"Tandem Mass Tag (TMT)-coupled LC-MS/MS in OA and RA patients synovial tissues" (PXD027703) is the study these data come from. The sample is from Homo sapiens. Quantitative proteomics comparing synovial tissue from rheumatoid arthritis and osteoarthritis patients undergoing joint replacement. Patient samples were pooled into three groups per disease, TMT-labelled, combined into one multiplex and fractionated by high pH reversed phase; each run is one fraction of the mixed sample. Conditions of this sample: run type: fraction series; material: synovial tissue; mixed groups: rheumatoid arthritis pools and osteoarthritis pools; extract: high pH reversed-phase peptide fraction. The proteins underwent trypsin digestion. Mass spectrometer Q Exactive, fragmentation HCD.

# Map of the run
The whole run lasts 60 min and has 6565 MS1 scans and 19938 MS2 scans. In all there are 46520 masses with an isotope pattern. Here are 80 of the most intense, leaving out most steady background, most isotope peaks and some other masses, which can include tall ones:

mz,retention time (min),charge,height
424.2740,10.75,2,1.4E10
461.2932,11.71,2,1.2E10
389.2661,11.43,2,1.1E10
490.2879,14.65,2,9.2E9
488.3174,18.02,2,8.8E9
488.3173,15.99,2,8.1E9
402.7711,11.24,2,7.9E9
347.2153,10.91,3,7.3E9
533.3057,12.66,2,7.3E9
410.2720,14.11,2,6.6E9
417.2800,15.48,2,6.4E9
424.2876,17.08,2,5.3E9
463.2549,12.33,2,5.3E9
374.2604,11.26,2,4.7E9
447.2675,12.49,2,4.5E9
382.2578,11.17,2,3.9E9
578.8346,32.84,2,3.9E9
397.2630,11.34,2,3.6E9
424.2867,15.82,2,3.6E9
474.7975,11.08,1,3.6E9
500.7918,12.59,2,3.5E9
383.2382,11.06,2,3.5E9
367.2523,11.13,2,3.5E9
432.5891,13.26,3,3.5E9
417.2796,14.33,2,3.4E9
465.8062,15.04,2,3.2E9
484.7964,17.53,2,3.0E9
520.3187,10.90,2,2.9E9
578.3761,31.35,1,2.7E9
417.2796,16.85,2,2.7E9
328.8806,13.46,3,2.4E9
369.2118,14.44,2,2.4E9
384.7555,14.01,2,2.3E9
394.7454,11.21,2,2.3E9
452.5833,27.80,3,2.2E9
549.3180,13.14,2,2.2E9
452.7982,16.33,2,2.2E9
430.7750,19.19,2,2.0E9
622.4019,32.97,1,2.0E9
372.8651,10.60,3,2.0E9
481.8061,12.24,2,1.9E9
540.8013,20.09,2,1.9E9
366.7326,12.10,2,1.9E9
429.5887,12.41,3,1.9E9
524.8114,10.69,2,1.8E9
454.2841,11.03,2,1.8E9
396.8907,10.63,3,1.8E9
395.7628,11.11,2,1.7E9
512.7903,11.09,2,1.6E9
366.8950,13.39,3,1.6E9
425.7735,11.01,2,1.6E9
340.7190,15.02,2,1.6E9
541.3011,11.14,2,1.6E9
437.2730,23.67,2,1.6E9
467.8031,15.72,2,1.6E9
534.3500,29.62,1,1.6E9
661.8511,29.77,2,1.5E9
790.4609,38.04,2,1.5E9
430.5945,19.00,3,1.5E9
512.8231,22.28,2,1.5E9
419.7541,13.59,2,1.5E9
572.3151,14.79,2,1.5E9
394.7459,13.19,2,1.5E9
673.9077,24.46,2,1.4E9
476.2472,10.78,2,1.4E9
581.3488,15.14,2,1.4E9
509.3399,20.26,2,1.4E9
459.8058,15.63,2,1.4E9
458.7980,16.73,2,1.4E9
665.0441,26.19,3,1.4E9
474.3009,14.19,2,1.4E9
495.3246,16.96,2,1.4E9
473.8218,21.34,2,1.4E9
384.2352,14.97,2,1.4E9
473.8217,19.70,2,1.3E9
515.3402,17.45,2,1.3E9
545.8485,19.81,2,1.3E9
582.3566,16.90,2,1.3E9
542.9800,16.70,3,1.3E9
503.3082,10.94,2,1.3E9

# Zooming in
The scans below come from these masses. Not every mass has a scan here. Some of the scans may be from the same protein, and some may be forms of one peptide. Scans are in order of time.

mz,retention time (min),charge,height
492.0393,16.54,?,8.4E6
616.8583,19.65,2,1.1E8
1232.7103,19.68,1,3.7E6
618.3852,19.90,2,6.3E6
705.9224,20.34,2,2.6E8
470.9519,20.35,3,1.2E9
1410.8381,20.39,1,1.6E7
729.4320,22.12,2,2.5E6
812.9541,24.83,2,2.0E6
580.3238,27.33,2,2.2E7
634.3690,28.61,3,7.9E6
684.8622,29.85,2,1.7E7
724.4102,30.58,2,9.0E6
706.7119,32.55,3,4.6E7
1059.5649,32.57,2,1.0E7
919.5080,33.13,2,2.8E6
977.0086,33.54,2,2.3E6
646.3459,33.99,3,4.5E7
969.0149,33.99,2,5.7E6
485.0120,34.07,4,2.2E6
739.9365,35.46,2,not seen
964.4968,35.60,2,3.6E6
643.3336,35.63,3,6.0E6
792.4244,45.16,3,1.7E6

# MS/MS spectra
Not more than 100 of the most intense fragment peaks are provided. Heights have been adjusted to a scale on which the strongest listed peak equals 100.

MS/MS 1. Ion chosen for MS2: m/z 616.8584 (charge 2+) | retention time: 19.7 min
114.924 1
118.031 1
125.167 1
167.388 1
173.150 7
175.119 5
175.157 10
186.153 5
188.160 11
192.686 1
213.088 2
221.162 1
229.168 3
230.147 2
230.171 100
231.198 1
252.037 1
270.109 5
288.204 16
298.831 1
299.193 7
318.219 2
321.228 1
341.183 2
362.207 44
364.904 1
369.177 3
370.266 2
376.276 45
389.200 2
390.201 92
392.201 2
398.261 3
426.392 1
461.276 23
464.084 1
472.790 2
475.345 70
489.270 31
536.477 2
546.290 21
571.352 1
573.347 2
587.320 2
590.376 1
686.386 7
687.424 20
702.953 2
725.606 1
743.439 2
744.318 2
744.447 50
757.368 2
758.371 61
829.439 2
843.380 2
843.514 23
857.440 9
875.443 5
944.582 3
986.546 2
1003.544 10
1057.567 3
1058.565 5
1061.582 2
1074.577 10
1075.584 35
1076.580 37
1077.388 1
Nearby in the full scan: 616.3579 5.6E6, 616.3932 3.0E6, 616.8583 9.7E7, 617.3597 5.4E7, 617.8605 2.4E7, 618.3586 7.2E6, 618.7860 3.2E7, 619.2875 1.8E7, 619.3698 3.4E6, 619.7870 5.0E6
Sequence: [TMT6plex]-C[Carbamidomethyl]VGPDVK[TMT6plex] (confidence 0.99)
Protein: Tryptase beta-2 (TPSB2, P20231) (or a close relative)
Peak assignments:
213.088  internal PD
230.171  tag ion
270.109  internal GPD
362.207  a1
369.177  internal VGPD
376.276  y1
390.201  b1
461.276  a2
475.345  y2
489.270  b2
546.290  b3
573.347  y3-NH3
590.376  y3
687.424  y4
744.447  y5
758.371  b5
829.439  a6
843.514  y6
857.440  b6

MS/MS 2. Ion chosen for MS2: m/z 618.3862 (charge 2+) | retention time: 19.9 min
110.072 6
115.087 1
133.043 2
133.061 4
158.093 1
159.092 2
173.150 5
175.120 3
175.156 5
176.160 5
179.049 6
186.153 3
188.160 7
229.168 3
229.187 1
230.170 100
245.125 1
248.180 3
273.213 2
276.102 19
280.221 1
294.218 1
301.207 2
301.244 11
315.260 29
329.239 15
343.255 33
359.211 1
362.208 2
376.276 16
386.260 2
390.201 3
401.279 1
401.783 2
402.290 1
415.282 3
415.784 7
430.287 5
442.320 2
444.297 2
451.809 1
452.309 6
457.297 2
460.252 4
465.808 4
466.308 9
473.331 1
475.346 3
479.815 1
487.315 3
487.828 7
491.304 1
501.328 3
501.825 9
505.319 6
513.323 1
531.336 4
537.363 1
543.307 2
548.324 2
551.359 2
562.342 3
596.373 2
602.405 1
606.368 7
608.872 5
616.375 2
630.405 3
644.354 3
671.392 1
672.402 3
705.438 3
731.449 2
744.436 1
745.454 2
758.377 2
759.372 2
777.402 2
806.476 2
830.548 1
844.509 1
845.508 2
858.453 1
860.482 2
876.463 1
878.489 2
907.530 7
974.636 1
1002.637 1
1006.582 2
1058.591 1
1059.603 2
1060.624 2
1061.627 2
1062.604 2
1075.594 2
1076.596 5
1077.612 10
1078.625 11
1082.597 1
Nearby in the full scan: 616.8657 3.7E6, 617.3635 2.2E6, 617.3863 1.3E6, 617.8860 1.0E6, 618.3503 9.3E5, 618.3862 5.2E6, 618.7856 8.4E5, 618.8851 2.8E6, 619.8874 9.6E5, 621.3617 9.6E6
Sequence: [TMT6plex]-VTTVTEK[TMT6plex] (confidence 0.99)
Protein: Filamin A-interacting protein 1-like (FILIP1L, Q4L180)
Peak assignments:
230.170  tag ion
301.244  a1
329.239  b1
376.276  y1
402.290  a2
430.287  b2
487.315  y2-H2O
505.319  y2
513.323  b3-H2O
531.336  b3
602.405  a4
606.368  y3
630.405  b4
705.438  y4
731.449  b5
806.476  y5
860.482  b6
907.530  y6

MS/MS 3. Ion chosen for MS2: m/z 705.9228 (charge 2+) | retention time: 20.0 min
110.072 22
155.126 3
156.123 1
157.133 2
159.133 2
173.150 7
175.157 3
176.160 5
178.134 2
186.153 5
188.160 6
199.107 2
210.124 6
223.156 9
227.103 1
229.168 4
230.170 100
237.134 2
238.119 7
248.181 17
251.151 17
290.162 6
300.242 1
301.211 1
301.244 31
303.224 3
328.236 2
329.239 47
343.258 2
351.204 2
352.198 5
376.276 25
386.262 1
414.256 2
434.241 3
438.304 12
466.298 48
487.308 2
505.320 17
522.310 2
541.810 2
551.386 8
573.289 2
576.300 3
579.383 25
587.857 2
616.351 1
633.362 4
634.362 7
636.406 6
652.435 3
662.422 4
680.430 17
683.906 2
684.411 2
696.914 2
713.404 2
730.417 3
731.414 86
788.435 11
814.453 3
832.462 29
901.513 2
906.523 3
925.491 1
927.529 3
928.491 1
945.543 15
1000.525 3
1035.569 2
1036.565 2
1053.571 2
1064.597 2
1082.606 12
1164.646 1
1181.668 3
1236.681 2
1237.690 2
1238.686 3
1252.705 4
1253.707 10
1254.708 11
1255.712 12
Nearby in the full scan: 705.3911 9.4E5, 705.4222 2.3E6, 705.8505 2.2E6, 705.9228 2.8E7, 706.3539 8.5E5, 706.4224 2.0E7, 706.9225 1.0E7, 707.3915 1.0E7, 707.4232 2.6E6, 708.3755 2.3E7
Sequence: [TMT6plex]-VHLTPEEK[TMT6plex] (confidence 0.99)
Protein: Hemoglobin subunit beta (HBB, P68871) (or a close relative)
Peak assignments:
110.072  imm(H)
199.107  internal TP
223.156  internal HL-CO
227.103  internal PE
230.170  tag ion
251.151  internal HL
301.244  a1
329.239  b1
352.198  internal HLT
376.276  y1
438.304  a2
466.298  b2
487.308  y2-H2O
505.320  y2
541.810  y7 2+
551.386  a3
579.383  b3
616.351  y3-H2O
634.362  y3
652.435  a4
662.422  b4-H2O
680.430  b4
696.914  p-H2O 2+
713.404  y4-H2O
731.414  y4
814.453  y5-H2O
832.462  y5
906.523  b6
927.529  y6-H2O
945.543  y6
1035.569  b7
1036.565  b7 isotope
1064.597  y7-H2O
1082.606  y7

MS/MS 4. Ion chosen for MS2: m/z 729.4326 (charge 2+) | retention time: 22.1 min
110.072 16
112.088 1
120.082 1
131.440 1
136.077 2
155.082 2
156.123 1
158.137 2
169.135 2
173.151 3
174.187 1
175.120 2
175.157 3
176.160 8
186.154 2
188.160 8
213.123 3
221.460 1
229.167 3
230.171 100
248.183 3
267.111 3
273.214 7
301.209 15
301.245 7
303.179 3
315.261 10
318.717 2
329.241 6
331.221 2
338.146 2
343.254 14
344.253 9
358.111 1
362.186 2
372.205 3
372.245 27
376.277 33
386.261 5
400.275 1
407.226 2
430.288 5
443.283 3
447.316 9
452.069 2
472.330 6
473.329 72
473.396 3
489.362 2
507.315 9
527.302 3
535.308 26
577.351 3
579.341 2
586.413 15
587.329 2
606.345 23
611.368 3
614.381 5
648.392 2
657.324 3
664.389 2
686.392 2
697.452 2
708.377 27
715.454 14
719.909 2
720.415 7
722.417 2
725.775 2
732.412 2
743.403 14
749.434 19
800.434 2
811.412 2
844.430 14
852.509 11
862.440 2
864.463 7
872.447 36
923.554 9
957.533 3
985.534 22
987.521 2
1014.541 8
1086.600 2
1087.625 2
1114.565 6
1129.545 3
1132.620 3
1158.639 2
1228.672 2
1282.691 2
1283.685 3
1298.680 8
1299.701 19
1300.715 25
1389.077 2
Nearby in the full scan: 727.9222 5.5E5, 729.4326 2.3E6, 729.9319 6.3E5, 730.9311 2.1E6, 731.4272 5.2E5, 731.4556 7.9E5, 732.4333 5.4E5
Sequence: [TMT6plex]-AAYAHELPK[TMT6plex] (confidence 0.99)
Protein: Large ribosomal subunit protein uL18 (RPL5, P46777)
Peak assignments:
110.072  imm(H)
136.077  imm(Y)
230.171  tag ion
267.111  internal HE
273.214  a1
301.209  b1
338.146  internal AHE
344.253  a2
372.205  b5 2+
372.245  b2
376.277  y1
473.329  y2
507.315  a3
535.308  b3
586.413  y3
606.345  b4
697.452  y4-H2O
715.454  y4
720.415  p-H2O 2+
743.403  b5
852.509  y5
872.447  b6
923.554  y6
957.533  a7
985.534  b7
1086.600  y7

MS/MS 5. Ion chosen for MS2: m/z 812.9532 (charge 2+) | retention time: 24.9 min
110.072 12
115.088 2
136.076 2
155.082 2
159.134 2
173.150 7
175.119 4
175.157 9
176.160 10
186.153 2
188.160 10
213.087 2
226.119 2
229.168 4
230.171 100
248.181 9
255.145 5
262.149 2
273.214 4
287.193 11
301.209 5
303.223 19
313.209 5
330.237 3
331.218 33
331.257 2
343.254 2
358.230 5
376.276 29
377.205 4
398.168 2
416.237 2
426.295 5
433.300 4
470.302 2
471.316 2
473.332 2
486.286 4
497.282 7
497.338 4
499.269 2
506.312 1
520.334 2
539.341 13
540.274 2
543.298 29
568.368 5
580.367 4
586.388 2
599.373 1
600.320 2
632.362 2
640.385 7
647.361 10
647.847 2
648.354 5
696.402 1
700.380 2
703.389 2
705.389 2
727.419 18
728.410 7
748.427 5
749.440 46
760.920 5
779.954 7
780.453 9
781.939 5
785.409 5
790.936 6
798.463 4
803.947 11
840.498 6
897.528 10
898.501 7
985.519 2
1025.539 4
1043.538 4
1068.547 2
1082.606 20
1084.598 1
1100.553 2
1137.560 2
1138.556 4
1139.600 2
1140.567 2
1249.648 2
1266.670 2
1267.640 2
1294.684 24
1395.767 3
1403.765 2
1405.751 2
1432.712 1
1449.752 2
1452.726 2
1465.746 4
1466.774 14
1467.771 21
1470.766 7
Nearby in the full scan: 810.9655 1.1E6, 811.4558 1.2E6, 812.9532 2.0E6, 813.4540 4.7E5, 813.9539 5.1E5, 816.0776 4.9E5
Sequence: [TMT6plex]-TPDGQGLSTYK[TMT6plex] (confidence 0.99)
Protein: Proteasome adapter and scaffold protein ECM29 (ECPAS, Q5VYK3)
Peak assignments:
136.076  imm(Y)
230.171  tag ion
303.223  a1
331.218  b1
376.276  y1
398.168  internal PDGQ
539.341  y2
543.298  b3
600.320  b4
640.385  y3
647.847  y10 2+
727.419  y4
803.947  p-H2O 2+
840.498  y5
897.528  y6
985.519  b8
1068.547  b9-H2O
1082.606  y8
1294.684  y10

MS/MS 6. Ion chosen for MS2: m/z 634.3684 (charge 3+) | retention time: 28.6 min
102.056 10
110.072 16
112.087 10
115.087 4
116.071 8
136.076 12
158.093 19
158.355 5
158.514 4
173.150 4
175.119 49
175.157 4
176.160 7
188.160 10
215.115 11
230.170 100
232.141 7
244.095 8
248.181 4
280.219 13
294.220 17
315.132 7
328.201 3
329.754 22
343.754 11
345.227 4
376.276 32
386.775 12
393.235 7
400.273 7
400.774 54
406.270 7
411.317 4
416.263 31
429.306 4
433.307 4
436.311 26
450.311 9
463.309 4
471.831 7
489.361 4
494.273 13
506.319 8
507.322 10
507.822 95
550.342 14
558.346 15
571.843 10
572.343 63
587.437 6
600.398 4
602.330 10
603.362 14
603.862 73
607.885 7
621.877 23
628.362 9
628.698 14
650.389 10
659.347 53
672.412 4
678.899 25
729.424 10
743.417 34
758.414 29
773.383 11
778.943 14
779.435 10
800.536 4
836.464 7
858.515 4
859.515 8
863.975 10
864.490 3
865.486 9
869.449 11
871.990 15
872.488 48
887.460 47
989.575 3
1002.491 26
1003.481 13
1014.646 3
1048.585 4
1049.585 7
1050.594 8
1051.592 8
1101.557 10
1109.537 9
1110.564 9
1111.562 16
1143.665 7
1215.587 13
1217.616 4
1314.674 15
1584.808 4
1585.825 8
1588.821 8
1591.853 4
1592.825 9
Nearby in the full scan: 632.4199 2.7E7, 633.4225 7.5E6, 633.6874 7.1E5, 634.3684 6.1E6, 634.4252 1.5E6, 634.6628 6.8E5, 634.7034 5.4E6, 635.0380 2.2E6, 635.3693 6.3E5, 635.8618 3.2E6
Sequence: [TMT6plex]-K[TMT6plex]VNVDEVGGEALGR (confidence 0.99)
Protein: Hemoglobin subunit beta (HBB, P68871) (or a close relative)
Peak assignments:
102.056  imm(E)
112.087  imm(R-NH3)
158.093  y1-NH3
175.119  y1
215.115  y2-NH3
230.170  tag ion
232.141  y2
244.095  internal GGE
294.220  b1 2+
315.132  internal GGEA
328.201  y3-NH3
343.754  b2 2+
345.227  y3
400.774  b3 2+
416.263  y4
450.311  b4 2+
507.822  b5 2+
572.343  b6 2+
587.437  b1
602.330  y6
621.877  b7 2+
628.362  p-H2O 3+
628.698  p-NH3 3+
650.389  b8 2+
659.347  y7
678.899  b9 2+
743.417  b10 2+
758.414  y8
778.943  b11 2+
800.536  b3
863.975  b13 2+
869.449  y9-H2O
887.460  y9
1002.491  y10
1014.646  b5
1101.557  y11
1143.665  b6
1215.587  y12
1314.674  y13

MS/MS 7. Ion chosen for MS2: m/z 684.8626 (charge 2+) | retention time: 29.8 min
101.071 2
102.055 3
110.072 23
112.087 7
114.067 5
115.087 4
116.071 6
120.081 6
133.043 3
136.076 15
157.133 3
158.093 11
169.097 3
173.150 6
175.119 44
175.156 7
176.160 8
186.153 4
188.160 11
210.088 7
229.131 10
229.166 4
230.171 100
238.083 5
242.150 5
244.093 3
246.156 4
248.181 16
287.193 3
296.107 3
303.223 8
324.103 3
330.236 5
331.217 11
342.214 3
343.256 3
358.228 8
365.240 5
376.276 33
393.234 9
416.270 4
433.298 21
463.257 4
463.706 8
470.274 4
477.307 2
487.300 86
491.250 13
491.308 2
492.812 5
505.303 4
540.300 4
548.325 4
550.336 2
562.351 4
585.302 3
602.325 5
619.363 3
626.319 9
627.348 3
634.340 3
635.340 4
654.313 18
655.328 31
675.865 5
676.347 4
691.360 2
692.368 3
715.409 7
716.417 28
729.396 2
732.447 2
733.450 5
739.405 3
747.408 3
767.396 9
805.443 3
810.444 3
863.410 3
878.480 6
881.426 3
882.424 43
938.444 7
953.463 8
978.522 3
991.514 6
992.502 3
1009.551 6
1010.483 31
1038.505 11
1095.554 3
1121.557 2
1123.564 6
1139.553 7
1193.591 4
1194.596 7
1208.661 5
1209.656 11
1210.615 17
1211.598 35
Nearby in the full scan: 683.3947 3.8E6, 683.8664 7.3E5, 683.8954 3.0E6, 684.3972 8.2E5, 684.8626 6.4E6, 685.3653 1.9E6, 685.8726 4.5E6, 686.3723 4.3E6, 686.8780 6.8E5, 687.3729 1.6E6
Sequence: [TMT6plex]-TC[Carbamidomethyl]YLDAGLAR (confidence 0.99)
Protein: Large ribosomal subunit protein uL18 (RPL5, P46777)
Peak assignments:
112.087  imm(R-NH3)
133.043  imm(C(cam))
136.076  imm(Y)
158.093  y1-NH3
175.119  y1
229.131  y2-NH3
230.171  tag ion
242.150  internal AGL
244.093  internal DAG
246.156  y2
303.223  a1
331.217  b1
342.214  y3-NH3
463.257  a2
470.274  y5-NH3
487.300  y5
491.250  b2
585.302  y6-NH3
602.325  y6
626.319  a3
654.313  b3
676.347  p-NH3 2+
715.409  y7
739.405  a4
767.396  b4
878.480  y8
882.424  b5
953.463  b6
1010.483  b7
1038.505  y9
1123.564  b8
1194.596  b9

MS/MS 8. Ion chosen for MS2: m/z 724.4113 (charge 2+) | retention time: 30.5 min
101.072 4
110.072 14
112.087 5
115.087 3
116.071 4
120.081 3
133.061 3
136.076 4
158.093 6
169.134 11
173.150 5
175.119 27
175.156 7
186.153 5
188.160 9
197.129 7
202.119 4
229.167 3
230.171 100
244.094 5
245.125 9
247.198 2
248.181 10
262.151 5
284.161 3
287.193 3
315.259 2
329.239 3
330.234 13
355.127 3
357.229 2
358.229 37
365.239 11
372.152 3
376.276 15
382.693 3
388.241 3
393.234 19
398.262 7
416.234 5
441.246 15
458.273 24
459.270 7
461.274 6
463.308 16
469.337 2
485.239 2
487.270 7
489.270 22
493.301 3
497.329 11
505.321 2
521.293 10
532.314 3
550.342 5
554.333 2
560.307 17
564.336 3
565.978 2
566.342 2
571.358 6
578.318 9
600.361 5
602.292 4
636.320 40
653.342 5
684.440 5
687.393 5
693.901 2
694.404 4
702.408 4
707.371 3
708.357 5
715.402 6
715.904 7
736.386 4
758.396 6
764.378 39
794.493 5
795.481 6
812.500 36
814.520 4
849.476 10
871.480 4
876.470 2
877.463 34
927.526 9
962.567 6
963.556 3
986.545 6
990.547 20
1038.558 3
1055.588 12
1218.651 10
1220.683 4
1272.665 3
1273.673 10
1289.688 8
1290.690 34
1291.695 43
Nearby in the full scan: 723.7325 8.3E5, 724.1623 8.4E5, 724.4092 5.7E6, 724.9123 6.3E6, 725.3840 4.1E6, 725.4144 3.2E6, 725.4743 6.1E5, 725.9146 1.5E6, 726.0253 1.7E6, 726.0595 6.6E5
Sequence: [TMT6plex]-YQDQLLPVSR (confidence 0.99)
Protein: Tryptase beta-2 (TPSB2, P20231) (or a close relative)
Peak assignments:
101.072  imm(Q)
112.087  imm(R-NH3)
136.076  imm(Y)
158.093  y1-NH3
175.119  y1
230.171  tag ion
245.125  y2-NH3
262.151  y2
284.161  internal PVS
365.239  a1
372.152  internal QDQ
393.234  b1
441.246  y4-NH3
458.273  y4
485.239  internal QDQL
493.301  a2
521.293  b2
554.333  y5-NH3
571.358  y5
636.320  b3
684.440  y6
715.402  p-H2O 2+
715.904  p-NH3 2+
736.386  a4
764.378  b4
794.493  y7-H2O
795.481  y7-NH3
812.500  y7
877.463  b5
927.526  y8
990.547  b6
1038.558  y9-NH3
1055.588  y9

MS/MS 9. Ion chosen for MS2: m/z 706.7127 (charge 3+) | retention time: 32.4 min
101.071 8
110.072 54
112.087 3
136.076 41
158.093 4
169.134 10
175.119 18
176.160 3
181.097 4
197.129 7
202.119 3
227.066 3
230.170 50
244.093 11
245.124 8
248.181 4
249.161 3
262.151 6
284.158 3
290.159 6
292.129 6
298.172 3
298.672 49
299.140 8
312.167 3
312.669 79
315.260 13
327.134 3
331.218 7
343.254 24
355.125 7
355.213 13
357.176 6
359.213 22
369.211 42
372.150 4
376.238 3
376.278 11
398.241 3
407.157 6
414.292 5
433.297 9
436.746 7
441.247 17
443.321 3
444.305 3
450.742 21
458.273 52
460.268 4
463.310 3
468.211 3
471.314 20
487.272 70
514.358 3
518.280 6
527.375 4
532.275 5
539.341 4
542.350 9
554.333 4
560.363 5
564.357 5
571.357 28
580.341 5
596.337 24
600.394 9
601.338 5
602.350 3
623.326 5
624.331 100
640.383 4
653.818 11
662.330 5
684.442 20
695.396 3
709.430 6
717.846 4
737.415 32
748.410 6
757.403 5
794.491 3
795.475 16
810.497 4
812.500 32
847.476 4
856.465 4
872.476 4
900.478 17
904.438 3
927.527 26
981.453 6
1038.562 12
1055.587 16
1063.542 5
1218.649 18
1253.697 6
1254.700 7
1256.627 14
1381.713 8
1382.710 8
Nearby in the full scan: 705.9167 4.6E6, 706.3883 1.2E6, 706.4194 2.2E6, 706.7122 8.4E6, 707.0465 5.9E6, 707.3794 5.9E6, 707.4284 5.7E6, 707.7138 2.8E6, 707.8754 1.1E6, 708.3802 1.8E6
Compared with scan 8, the neutral mass is about 670.31 Da heavier. The peaks in common include scan 8's y1, y2, y4, y5, y6, y7, y8 and y9. Shifted by that mass: that scan's b1 to 1063.542 (b6 here).
Sequence: [TMT6plex]-EQHLYYQDQLLPVSR (confidence 0.99)
Protein: Tryptase beta-2 (TPSB2, P20231) (or a close relative)
Peak assignments:
101.071  imm(Q)
110.072  imm(H)
112.087  imm(R-NH3)
136.076  imm(Y)
158.093  y1-NH3
169.134  internal PV-CO
175.119  y1
197.129  internal PV
230.170  tag ion
244.093  internal QD
245.124  y2-NH3
262.151  y2
292.129  internal YQ
299.140  internal YY-CO
312.669  b3 2+
327.134  internal YY
331.218  a1
357.176  internal DQL
359.213  b1
369.211  b4 2+
372.150  internal QDQ
398.241  y7-NH3 2+
407.157  internal YQD
441.247  y4-NH3
450.742  b5 2+
458.273  y4
487.272  b2
532.275  b6 2+
554.333  y5-NH3
571.357  y5
596.337  a3
624.331  b3
653.818  b8 2+
684.442  y6
717.846  b9 2+
737.415  b4
794.491  y7-H2O
795.475  y7-NH3
812.500  y7
900.478  b5
927.527  y8
1038.562  y9-NH3
1055.587  y9
1063.542  b6
1218.649  y10
1381.713  y11
1382.710  y11 isotope
Apparently also in the isolation window: [TMT6plex]-EELFVTSK[TMT6plex]/2 at m/z 705.92, with y1 376.278, y2 463.310, y3 564.357, b3 601.338, b4 748.410, y5 810.497, b5 847.476

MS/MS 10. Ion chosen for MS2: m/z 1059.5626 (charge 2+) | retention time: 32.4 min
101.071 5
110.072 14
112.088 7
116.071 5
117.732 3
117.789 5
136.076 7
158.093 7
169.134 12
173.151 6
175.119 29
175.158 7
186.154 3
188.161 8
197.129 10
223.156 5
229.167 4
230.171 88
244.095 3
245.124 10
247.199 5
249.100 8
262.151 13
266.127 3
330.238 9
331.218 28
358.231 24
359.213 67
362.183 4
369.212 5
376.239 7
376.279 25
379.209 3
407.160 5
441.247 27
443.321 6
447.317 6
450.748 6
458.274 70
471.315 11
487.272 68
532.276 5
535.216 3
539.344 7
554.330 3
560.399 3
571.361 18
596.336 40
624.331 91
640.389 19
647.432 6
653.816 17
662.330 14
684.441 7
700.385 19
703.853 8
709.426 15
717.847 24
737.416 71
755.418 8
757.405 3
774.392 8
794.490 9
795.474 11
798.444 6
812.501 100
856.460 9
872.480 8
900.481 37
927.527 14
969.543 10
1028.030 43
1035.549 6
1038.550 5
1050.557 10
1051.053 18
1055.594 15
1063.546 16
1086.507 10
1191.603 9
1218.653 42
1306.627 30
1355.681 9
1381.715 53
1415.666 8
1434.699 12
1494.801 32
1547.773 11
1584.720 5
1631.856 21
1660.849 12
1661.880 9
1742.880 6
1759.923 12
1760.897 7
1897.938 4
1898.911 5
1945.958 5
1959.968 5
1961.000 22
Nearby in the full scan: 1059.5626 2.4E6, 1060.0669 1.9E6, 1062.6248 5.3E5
Same neutral mass as scan 9, at another charge and at about the same time. Recurring here: scan 9's y4, y5, y6, y7, y8, y9, y10 and y11.
Sequence: [TMT6plex]-EQHLYYQDQLLPVSR (confidence 0.99)
Protein: Tryptase beta-2 (TPSB2, P20231) (or a close relative)
Peak assignments:
101.071  imm(Q)
110.072  imm(H)
112.088  imm(R-NH3)
136.076  imm(Y)
158.093  y1-NH3
169.134  internal PV-CO
175.119  y1
197.129  internal PV
230.171  tag ion
244.095  internal QD
245.124  y2-NH3
262.151  y2
266.127  internal QH
331.218  a1
359.213  b1
379.209  internal QHL
407.160  internal YQD
441.247  y4-NH3
458.274  y4
487.272  b2
535.216  internal YQDQ
554.330  y5-NH3
571.361  y5
596.336  a3
624.331  b3
653.816  b8 2+
684.441  y6
709.426  a4
717.847  b9 2+
737.416  b4
774.392  b10 2+
794.490  y7-H2O
795.474  y7-NH3
812.501  y7
872.480  a5
900.481  b5
927.527  y8
1035.549  a6
1050.557  p-H2O 2+
1051.053  p-NH3 2+
1055.594  y9
1063.546  b6
1191.603  b7
1218.653  y10
1306.627  b8
1381.715  y11
1434.699  b9
1494.801  y12
1547.773  b10
1631.856  y13
1660.849  b11
1742.880  y14-NH3
1759.923  y14

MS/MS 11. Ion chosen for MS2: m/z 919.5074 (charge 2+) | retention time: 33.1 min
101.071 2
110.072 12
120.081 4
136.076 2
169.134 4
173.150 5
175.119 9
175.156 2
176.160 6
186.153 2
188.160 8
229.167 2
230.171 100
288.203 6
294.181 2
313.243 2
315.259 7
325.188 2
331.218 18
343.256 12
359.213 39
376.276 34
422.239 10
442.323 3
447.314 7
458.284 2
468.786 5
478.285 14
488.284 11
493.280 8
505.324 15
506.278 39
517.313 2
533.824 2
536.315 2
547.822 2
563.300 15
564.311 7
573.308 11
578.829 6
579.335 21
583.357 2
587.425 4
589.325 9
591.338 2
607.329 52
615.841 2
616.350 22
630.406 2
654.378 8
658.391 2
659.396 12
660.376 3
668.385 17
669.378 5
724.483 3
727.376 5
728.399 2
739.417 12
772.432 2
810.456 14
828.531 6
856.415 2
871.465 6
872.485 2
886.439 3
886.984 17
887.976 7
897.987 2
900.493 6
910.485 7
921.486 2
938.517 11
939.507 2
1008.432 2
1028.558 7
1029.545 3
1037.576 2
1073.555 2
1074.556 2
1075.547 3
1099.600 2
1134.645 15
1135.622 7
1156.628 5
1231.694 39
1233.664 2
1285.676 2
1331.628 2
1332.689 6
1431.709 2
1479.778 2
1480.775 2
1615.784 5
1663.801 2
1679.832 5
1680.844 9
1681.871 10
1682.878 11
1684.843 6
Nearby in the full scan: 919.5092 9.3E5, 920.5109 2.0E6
Sequence: [TMT6plex]-EFTPPVQAAYQ[Deamidated]K[TMT6plex] (confidence 0.99)
Protein: Hemoglobin subunit beta (HBB, P68871) (or a close relative)
Peak assignments:
101.071  imm(Q)
120.081  imm(F)
136.076  imm(Y)
230.171  tag ion
294.181  internal PPV
325.188  internal PVQ
331.218  a1
359.213  b1
376.276  y1
422.239  internal PPVQ
478.285  a2
488.284  y2-NH3
493.280  internal PPVQA
505.324  y2
506.278  b2
564.311  internal PPVQAA
579.335  a3
589.325  b3-H2O
607.329  b3
616.350  y9 2+
668.385  y3
739.417  y4
810.456  y5
900.493  b6
921.486  y6-NH3
938.517  y6
1028.558  b7
1037.576  y7
1099.600  b8
1134.645  y8
1231.694  y9
1479.778  y11
1480.775  y11 isotope

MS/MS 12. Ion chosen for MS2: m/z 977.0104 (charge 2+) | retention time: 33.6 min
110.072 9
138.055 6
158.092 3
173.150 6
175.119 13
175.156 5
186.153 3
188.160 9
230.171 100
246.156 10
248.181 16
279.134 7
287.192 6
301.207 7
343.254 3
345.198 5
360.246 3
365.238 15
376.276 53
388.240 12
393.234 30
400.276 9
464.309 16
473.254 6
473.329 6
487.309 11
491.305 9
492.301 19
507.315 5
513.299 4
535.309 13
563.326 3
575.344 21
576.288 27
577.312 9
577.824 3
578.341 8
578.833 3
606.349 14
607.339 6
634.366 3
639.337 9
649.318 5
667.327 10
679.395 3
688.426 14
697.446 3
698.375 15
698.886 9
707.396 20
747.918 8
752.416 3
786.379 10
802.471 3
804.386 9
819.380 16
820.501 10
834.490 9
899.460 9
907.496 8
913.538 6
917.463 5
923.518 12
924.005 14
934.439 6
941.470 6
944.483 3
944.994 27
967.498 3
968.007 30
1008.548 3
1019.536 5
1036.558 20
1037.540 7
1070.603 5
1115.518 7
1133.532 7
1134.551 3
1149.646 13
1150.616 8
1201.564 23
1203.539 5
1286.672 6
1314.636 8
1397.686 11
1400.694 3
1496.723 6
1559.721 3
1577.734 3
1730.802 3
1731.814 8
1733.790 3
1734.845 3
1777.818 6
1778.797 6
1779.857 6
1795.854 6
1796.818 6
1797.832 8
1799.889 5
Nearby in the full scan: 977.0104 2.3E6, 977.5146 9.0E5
Sequence: [TMT6plex]-GTFATLSELH[Oxidation]C[Carbamidomethyl]DK[TMT6plex] (confidence 0.65)
Protein: Hemoglobin subunit beta (HBB, P68871) (or a close relative), if the peptide is right
Peak assignments:
110.072  imm(H)
230.171  tag ion
287.192  b1
360.246  a2
376.276  y1
388.240  b2
491.305  y2
507.315  a3
535.309  b3
606.349  b4
679.395  a5
707.396  b5
786.379  y4-H2O
802.471  b6-H2O
804.386  y4
899.460  y5-H2O
907.496  b7
917.463  y5
968.007  p-H2O 2+
1036.558  b8
1115.518  y7-H2O
1133.532  y7
1149.646  b9
1400.694  y10-H2O
1559.721  b12-H2O
1577.734  b12

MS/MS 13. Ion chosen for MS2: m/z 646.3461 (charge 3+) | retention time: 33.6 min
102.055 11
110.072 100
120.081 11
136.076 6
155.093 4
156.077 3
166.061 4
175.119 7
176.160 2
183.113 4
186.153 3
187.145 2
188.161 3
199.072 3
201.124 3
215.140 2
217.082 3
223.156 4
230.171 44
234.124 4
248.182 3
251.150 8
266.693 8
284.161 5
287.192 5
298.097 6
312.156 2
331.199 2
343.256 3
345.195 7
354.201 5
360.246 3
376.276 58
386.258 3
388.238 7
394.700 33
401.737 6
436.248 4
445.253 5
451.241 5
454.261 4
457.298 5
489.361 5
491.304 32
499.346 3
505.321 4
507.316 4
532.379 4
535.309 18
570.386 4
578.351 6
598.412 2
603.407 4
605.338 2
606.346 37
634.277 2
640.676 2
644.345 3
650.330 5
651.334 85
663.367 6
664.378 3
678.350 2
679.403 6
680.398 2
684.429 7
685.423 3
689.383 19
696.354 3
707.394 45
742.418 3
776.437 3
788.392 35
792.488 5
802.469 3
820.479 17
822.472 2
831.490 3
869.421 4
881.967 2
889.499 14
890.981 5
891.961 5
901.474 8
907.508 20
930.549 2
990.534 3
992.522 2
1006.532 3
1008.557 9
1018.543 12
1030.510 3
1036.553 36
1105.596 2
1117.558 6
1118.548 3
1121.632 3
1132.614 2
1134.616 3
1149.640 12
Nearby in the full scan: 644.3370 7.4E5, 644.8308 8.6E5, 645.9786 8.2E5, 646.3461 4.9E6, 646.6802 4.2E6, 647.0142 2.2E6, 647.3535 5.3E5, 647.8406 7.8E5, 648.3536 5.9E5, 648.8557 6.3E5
Sequence: [TMT6plex]-GTFATLSELHC[Carbamidomethyl]DK[TMT6plex] (confidence 0.99)
Protein: Hemoglobin subunit beta (HBB, P68871) (or a close relative)
Peak assignments:
102.055  imm(E)
110.072  imm(H)
120.081  imm(F)
183.113  internal LS-H2O
187.145  internal TL-CO
199.072  internal SE-H2O
201.124  internal LS
215.140  internal TL
217.082  internal SE
223.156  internal LH-CO
230.171  tag ion
251.150  internal LH
287.192  b1
298.097  internal HC[Carbamidomethyl]
360.246  a2
376.276  y1
388.238  b2
394.700  y4 2+
451.241  y5 2+
491.304  y2
507.316  a3
535.309  b3
578.351  a4
606.346  b4
640.676  p-NH3 3+
651.334  y3
679.403  a5
689.383  b5-H2O
707.394  b5
788.392  y4
792.488  a6
802.469  b6-H2O
820.479  b6
889.499  b7-H2O
901.474  y5
907.508  b7
1008.557  a8
1018.543  b8-H2O
1030.510  y6
1036.553  b8
1117.558  y7
1149.640  b9

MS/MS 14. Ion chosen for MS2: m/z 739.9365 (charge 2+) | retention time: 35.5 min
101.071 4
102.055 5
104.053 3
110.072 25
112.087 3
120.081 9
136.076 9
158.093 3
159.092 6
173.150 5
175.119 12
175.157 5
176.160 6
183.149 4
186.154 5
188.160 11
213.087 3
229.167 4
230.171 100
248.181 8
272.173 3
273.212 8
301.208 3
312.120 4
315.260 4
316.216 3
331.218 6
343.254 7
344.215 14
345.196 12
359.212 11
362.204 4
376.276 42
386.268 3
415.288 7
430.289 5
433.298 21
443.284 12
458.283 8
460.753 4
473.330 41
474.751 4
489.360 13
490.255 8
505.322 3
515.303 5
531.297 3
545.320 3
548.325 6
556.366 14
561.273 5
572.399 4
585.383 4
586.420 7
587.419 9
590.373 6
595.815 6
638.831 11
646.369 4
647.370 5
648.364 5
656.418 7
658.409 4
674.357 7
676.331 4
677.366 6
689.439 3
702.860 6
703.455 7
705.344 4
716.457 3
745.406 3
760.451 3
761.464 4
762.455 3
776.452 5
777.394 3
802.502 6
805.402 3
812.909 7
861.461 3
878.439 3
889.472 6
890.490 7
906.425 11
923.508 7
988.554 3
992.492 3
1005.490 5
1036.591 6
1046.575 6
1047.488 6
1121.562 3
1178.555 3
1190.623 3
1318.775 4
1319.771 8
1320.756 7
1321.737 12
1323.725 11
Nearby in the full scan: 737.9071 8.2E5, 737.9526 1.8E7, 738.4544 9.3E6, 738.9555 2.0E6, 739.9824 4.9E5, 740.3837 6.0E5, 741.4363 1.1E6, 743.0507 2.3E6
Sequence: [TMT6plex]-NVLFVEDGK[TMT6plex] (confidence 0.99)
Protein: AP-2 complex subunit beta (AP2B1, P63010)
Peak assignments:
102.055  imm(E)
120.081  imm(F)
230.171  tag ion
316.216  a1
344.215  b1
376.276  y1
415.288  a2
433.298  y2
443.284  b2
531.297  y3-NH3
548.325  y3
556.366  b3
677.366  y4
802.502  b5
923.508  y6
1036.591  y7
1046.575  b7

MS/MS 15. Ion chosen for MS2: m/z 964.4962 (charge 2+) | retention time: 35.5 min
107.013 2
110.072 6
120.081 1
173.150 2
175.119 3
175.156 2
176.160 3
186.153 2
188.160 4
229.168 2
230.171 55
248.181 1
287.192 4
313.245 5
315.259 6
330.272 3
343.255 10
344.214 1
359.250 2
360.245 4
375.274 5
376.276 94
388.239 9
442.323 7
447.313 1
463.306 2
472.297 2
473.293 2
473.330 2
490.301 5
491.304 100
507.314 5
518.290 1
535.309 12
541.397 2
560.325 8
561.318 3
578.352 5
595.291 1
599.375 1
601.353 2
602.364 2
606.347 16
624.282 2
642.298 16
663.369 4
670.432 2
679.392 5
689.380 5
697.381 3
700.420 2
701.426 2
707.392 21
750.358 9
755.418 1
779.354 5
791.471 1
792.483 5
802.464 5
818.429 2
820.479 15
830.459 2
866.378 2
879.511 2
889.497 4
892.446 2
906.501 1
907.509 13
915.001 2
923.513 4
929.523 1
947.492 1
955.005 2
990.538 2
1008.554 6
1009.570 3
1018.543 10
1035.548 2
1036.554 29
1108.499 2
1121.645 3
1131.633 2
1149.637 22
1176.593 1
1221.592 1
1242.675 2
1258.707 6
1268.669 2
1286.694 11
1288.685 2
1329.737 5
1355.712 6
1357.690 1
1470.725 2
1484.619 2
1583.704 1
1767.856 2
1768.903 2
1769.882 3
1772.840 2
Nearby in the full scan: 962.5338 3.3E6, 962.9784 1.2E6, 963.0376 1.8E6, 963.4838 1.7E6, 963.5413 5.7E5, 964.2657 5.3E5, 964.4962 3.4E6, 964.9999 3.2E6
Against scan 13, the neutral mass is about 9.04 Da lighter. Recurring here: scan 13's b4, b5, b6, b7, b8, b9, y1 and y2. Moved by the same mass: that scan's y3 to 642.298, y4 to 779.354, y5 to 892.446.
Sequence: [TMT6plex]-GTFATLSELHC[Trioxidation]DK[TMT6plex] (confidence 0.90)
Protein: Hemoglobin subunit beta (HBB, P68871) (or a close relative)
Peak assignments:
110.072  imm(H)
120.081  imm(F)
230.171  tag ion
287.192  b1
359.250  y1-NH3
360.245  a2
376.276  y1
388.239  b2
473.293  y2-H2O
491.304  y2
507.314  a3
535.309  b3
578.352  a4
606.347  b4
624.282  y3-H2O
642.298  y3
689.380  b5-H2O
707.392  b5
779.354  y4
792.483  a6
802.464  b6-H2O
820.479  b6
879.511  a7
889.497  b7-H2O
892.446  y5
907.509  b7
1008.554  a8
1018.543  b8-H2O
1036.554  b8
1121.645  a9
1131.633  b9-H2O
1149.637  b9
1221.592  y8
1258.707  a10
1286.694  b10

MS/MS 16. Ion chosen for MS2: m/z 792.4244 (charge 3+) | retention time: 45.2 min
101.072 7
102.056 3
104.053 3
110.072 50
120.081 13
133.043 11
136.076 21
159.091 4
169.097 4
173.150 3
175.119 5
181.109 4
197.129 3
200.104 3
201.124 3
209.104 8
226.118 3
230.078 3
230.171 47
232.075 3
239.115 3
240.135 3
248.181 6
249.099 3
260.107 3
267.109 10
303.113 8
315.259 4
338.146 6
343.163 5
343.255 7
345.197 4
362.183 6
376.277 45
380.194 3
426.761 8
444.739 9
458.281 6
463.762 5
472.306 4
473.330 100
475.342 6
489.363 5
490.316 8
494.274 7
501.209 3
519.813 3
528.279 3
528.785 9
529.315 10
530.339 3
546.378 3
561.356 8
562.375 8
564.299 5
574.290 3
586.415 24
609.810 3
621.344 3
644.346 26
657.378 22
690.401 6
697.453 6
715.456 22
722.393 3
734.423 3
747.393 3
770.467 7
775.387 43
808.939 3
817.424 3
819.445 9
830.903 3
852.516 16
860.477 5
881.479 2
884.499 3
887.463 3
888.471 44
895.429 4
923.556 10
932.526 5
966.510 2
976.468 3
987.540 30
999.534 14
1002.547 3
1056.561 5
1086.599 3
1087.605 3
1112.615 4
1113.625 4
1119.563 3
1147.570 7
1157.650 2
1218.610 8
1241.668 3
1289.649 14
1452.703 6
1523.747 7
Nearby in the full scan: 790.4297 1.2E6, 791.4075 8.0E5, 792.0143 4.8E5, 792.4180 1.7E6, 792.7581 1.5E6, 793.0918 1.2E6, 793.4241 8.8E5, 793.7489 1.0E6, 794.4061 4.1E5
Relative to scan 4, the neutral mass is about 917.40 Da heavier. Shared peaks include scan 4's y1, y2, y3, y4, y5 and y6. Moved by the same mass, divided by the ion's charge: scan 4's b1 to 1218.610 (b9 here), b2 to 1289.649 (b10 here), b3 to 1452.703 (b11 here), b4 to 1523.747 (b12 here), b5 2+ to 830.903 (b13 2+ here).
Sequence: [TMT6plex]-IEGDMIVC[Carbamidomethyl]AAYAHELPK[TMT6plex] (confidence 0.99)
Protein: Large ribosomal subunit protein uL18 (RPL5, P46777)
Peak assignments:
102.056  imm(E)
104.053  imm(M)
110.072  imm(H)
133.043  imm(C(cam))
136.076  imm(Y)
181.109  internal AH-CO
209.104  internal AH
230.171  tag ion
232.075  internal C[Carbamidomethyl]A
239.115  internal HE-CO
249.099  internal HE-H2O
260.107  internal VC[Carbamidomethyl]
267.109  internal HE
303.113  internal C[Carbamidomethyl]AA
315.259  a1
338.146  internal AHE
343.255  b1
362.183  internal HEL-H2O
376.277  y1
380.194  internal HEL
426.761  y5 2+
473.330  y2
501.209  internal YAHE
529.315  b3
586.415  y3
644.346  b4
697.453  y4-H2O
715.456  y4
747.393  a5
775.387  b5
830.903  b13 2+
852.516  y5
860.477  a6
888.471  b6
895.429  b14 2+
923.556  y6
987.540  b7
1147.570  b8
1157.650  y8
1218.610  b9
1289.649  b10
1452.703  b11
1523.747  b12

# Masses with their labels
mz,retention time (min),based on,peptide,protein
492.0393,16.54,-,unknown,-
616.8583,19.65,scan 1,[TMT6plex]-C[Carbamidomethyl]VGPDVK[TMT6plex],TPSB2 (or a close relative)
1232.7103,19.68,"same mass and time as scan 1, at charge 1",[TMT6plex]-C[Carbamidomethyl]VGPDVK[TMT6plex],TPSB2 (or a close relative)
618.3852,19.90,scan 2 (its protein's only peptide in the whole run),[TMT6plex]-VTTVTEK[TMT6plex],FILIP1L (rests on one peptide)
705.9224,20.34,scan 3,[TMT6plex]-VHLTPEEK[TMT6plex],HBB (or a close relative)
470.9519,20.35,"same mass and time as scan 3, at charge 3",[TMT6plex]-VHLTPEEK[TMT6plex],HBB (or a close relative)
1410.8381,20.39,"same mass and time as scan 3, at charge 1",[TMT6plex]-VHLTPEEK[TMT6plex],HBB (or a close relative)
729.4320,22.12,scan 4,[TMT6plex]-AAYAHELPK[TMT6plex],RPL5
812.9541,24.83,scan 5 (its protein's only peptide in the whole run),[TMT6plex]-TPDGQGLSTYK[TMT6plex],ECPAS (rests on one peptide)
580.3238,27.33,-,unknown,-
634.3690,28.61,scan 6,[TMT6plex]-K[TMT6plex]VNVDEVGGEALGR,HBB (or a close relative)
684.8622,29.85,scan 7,[TMT6plex]-TC[Carbamidomethyl]YLDAGLAR,RPL5
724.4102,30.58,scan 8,[TMT6plex]-YQDQLLPVSR,TPSB2 (or a close relative)
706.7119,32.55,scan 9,[TMT6plex]-EQHLYYQDQLLPVSR,TPSB2 (or a close relative)
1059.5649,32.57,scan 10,[TMT6plex]-EQHLYYQDQLLPVSR,TPSB2 (or a close relative)
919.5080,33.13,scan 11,[TMT6plex]-EFTPPVQAAYQ[Deamidated]K[TMT6plex],HBB (or a close relative)
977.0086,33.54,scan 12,[TMT6plex]-GTFATLSELH[Oxidation]C[Carbamidomethyl]DK[TMT6plex] (uncertain),"HBB (or a close relative), if the peptide is right"
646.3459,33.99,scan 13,[TMT6plex]-GTFATLSELHC[Carbamidomethyl]DK[TMT6plex],HBB (or a close relative)
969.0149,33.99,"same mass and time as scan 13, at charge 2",[TMT6plex]-GTFATLSELHC[Carbamidomethyl]DK[TMT6plex],HBB (or a close relative)
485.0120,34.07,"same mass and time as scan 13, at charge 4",[TMT6plex]-GTFATLSELHC[Carbamidomethyl]DK[TMT6plex],HBB (or a close relative)
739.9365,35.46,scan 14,[TMT6plex]-NVLFVEDGK[TMT6plex],AP2B1
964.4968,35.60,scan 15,[TMT6plex]-GTFATLSELHC[Trioxidation]DK[TMT6plex],HBB (or a close relative)
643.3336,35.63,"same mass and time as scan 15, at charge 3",[TMT6plex]-GTFATLSELHC[Trioxidation]DK[TMT6plex],HBB (or a close relative)
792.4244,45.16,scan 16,[TMT6plex]-IEGDMIVC[Carbamidomethyl]AAYAHELPK[TMT6plex],RPL5

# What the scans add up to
- Scans 1, 8, 9 and 10: 3 peptides of Tryptase beta-2 (TPSB2, P20231). These scans cover residues 75-81 and 92-106 of its 275 residues. Each could also come from a close relative.
- Scans 3, 6, 11, 13 and 15: 4 peptides of Hemoglobin subunit beta (HBB, P68871). These scans cover residues 2-9, 18-31, 84-96 and 122-133 of its 147 residues. 1 of the peptides could also come from a close relative. Scan 12 may belong here too.
- Scans 4, 7 and 16: 3 peptides of Large ribosomal subunit protein uL18 (RPL5, P46777). These scans cover residues 69-85 and 143-152 of its 297 residues.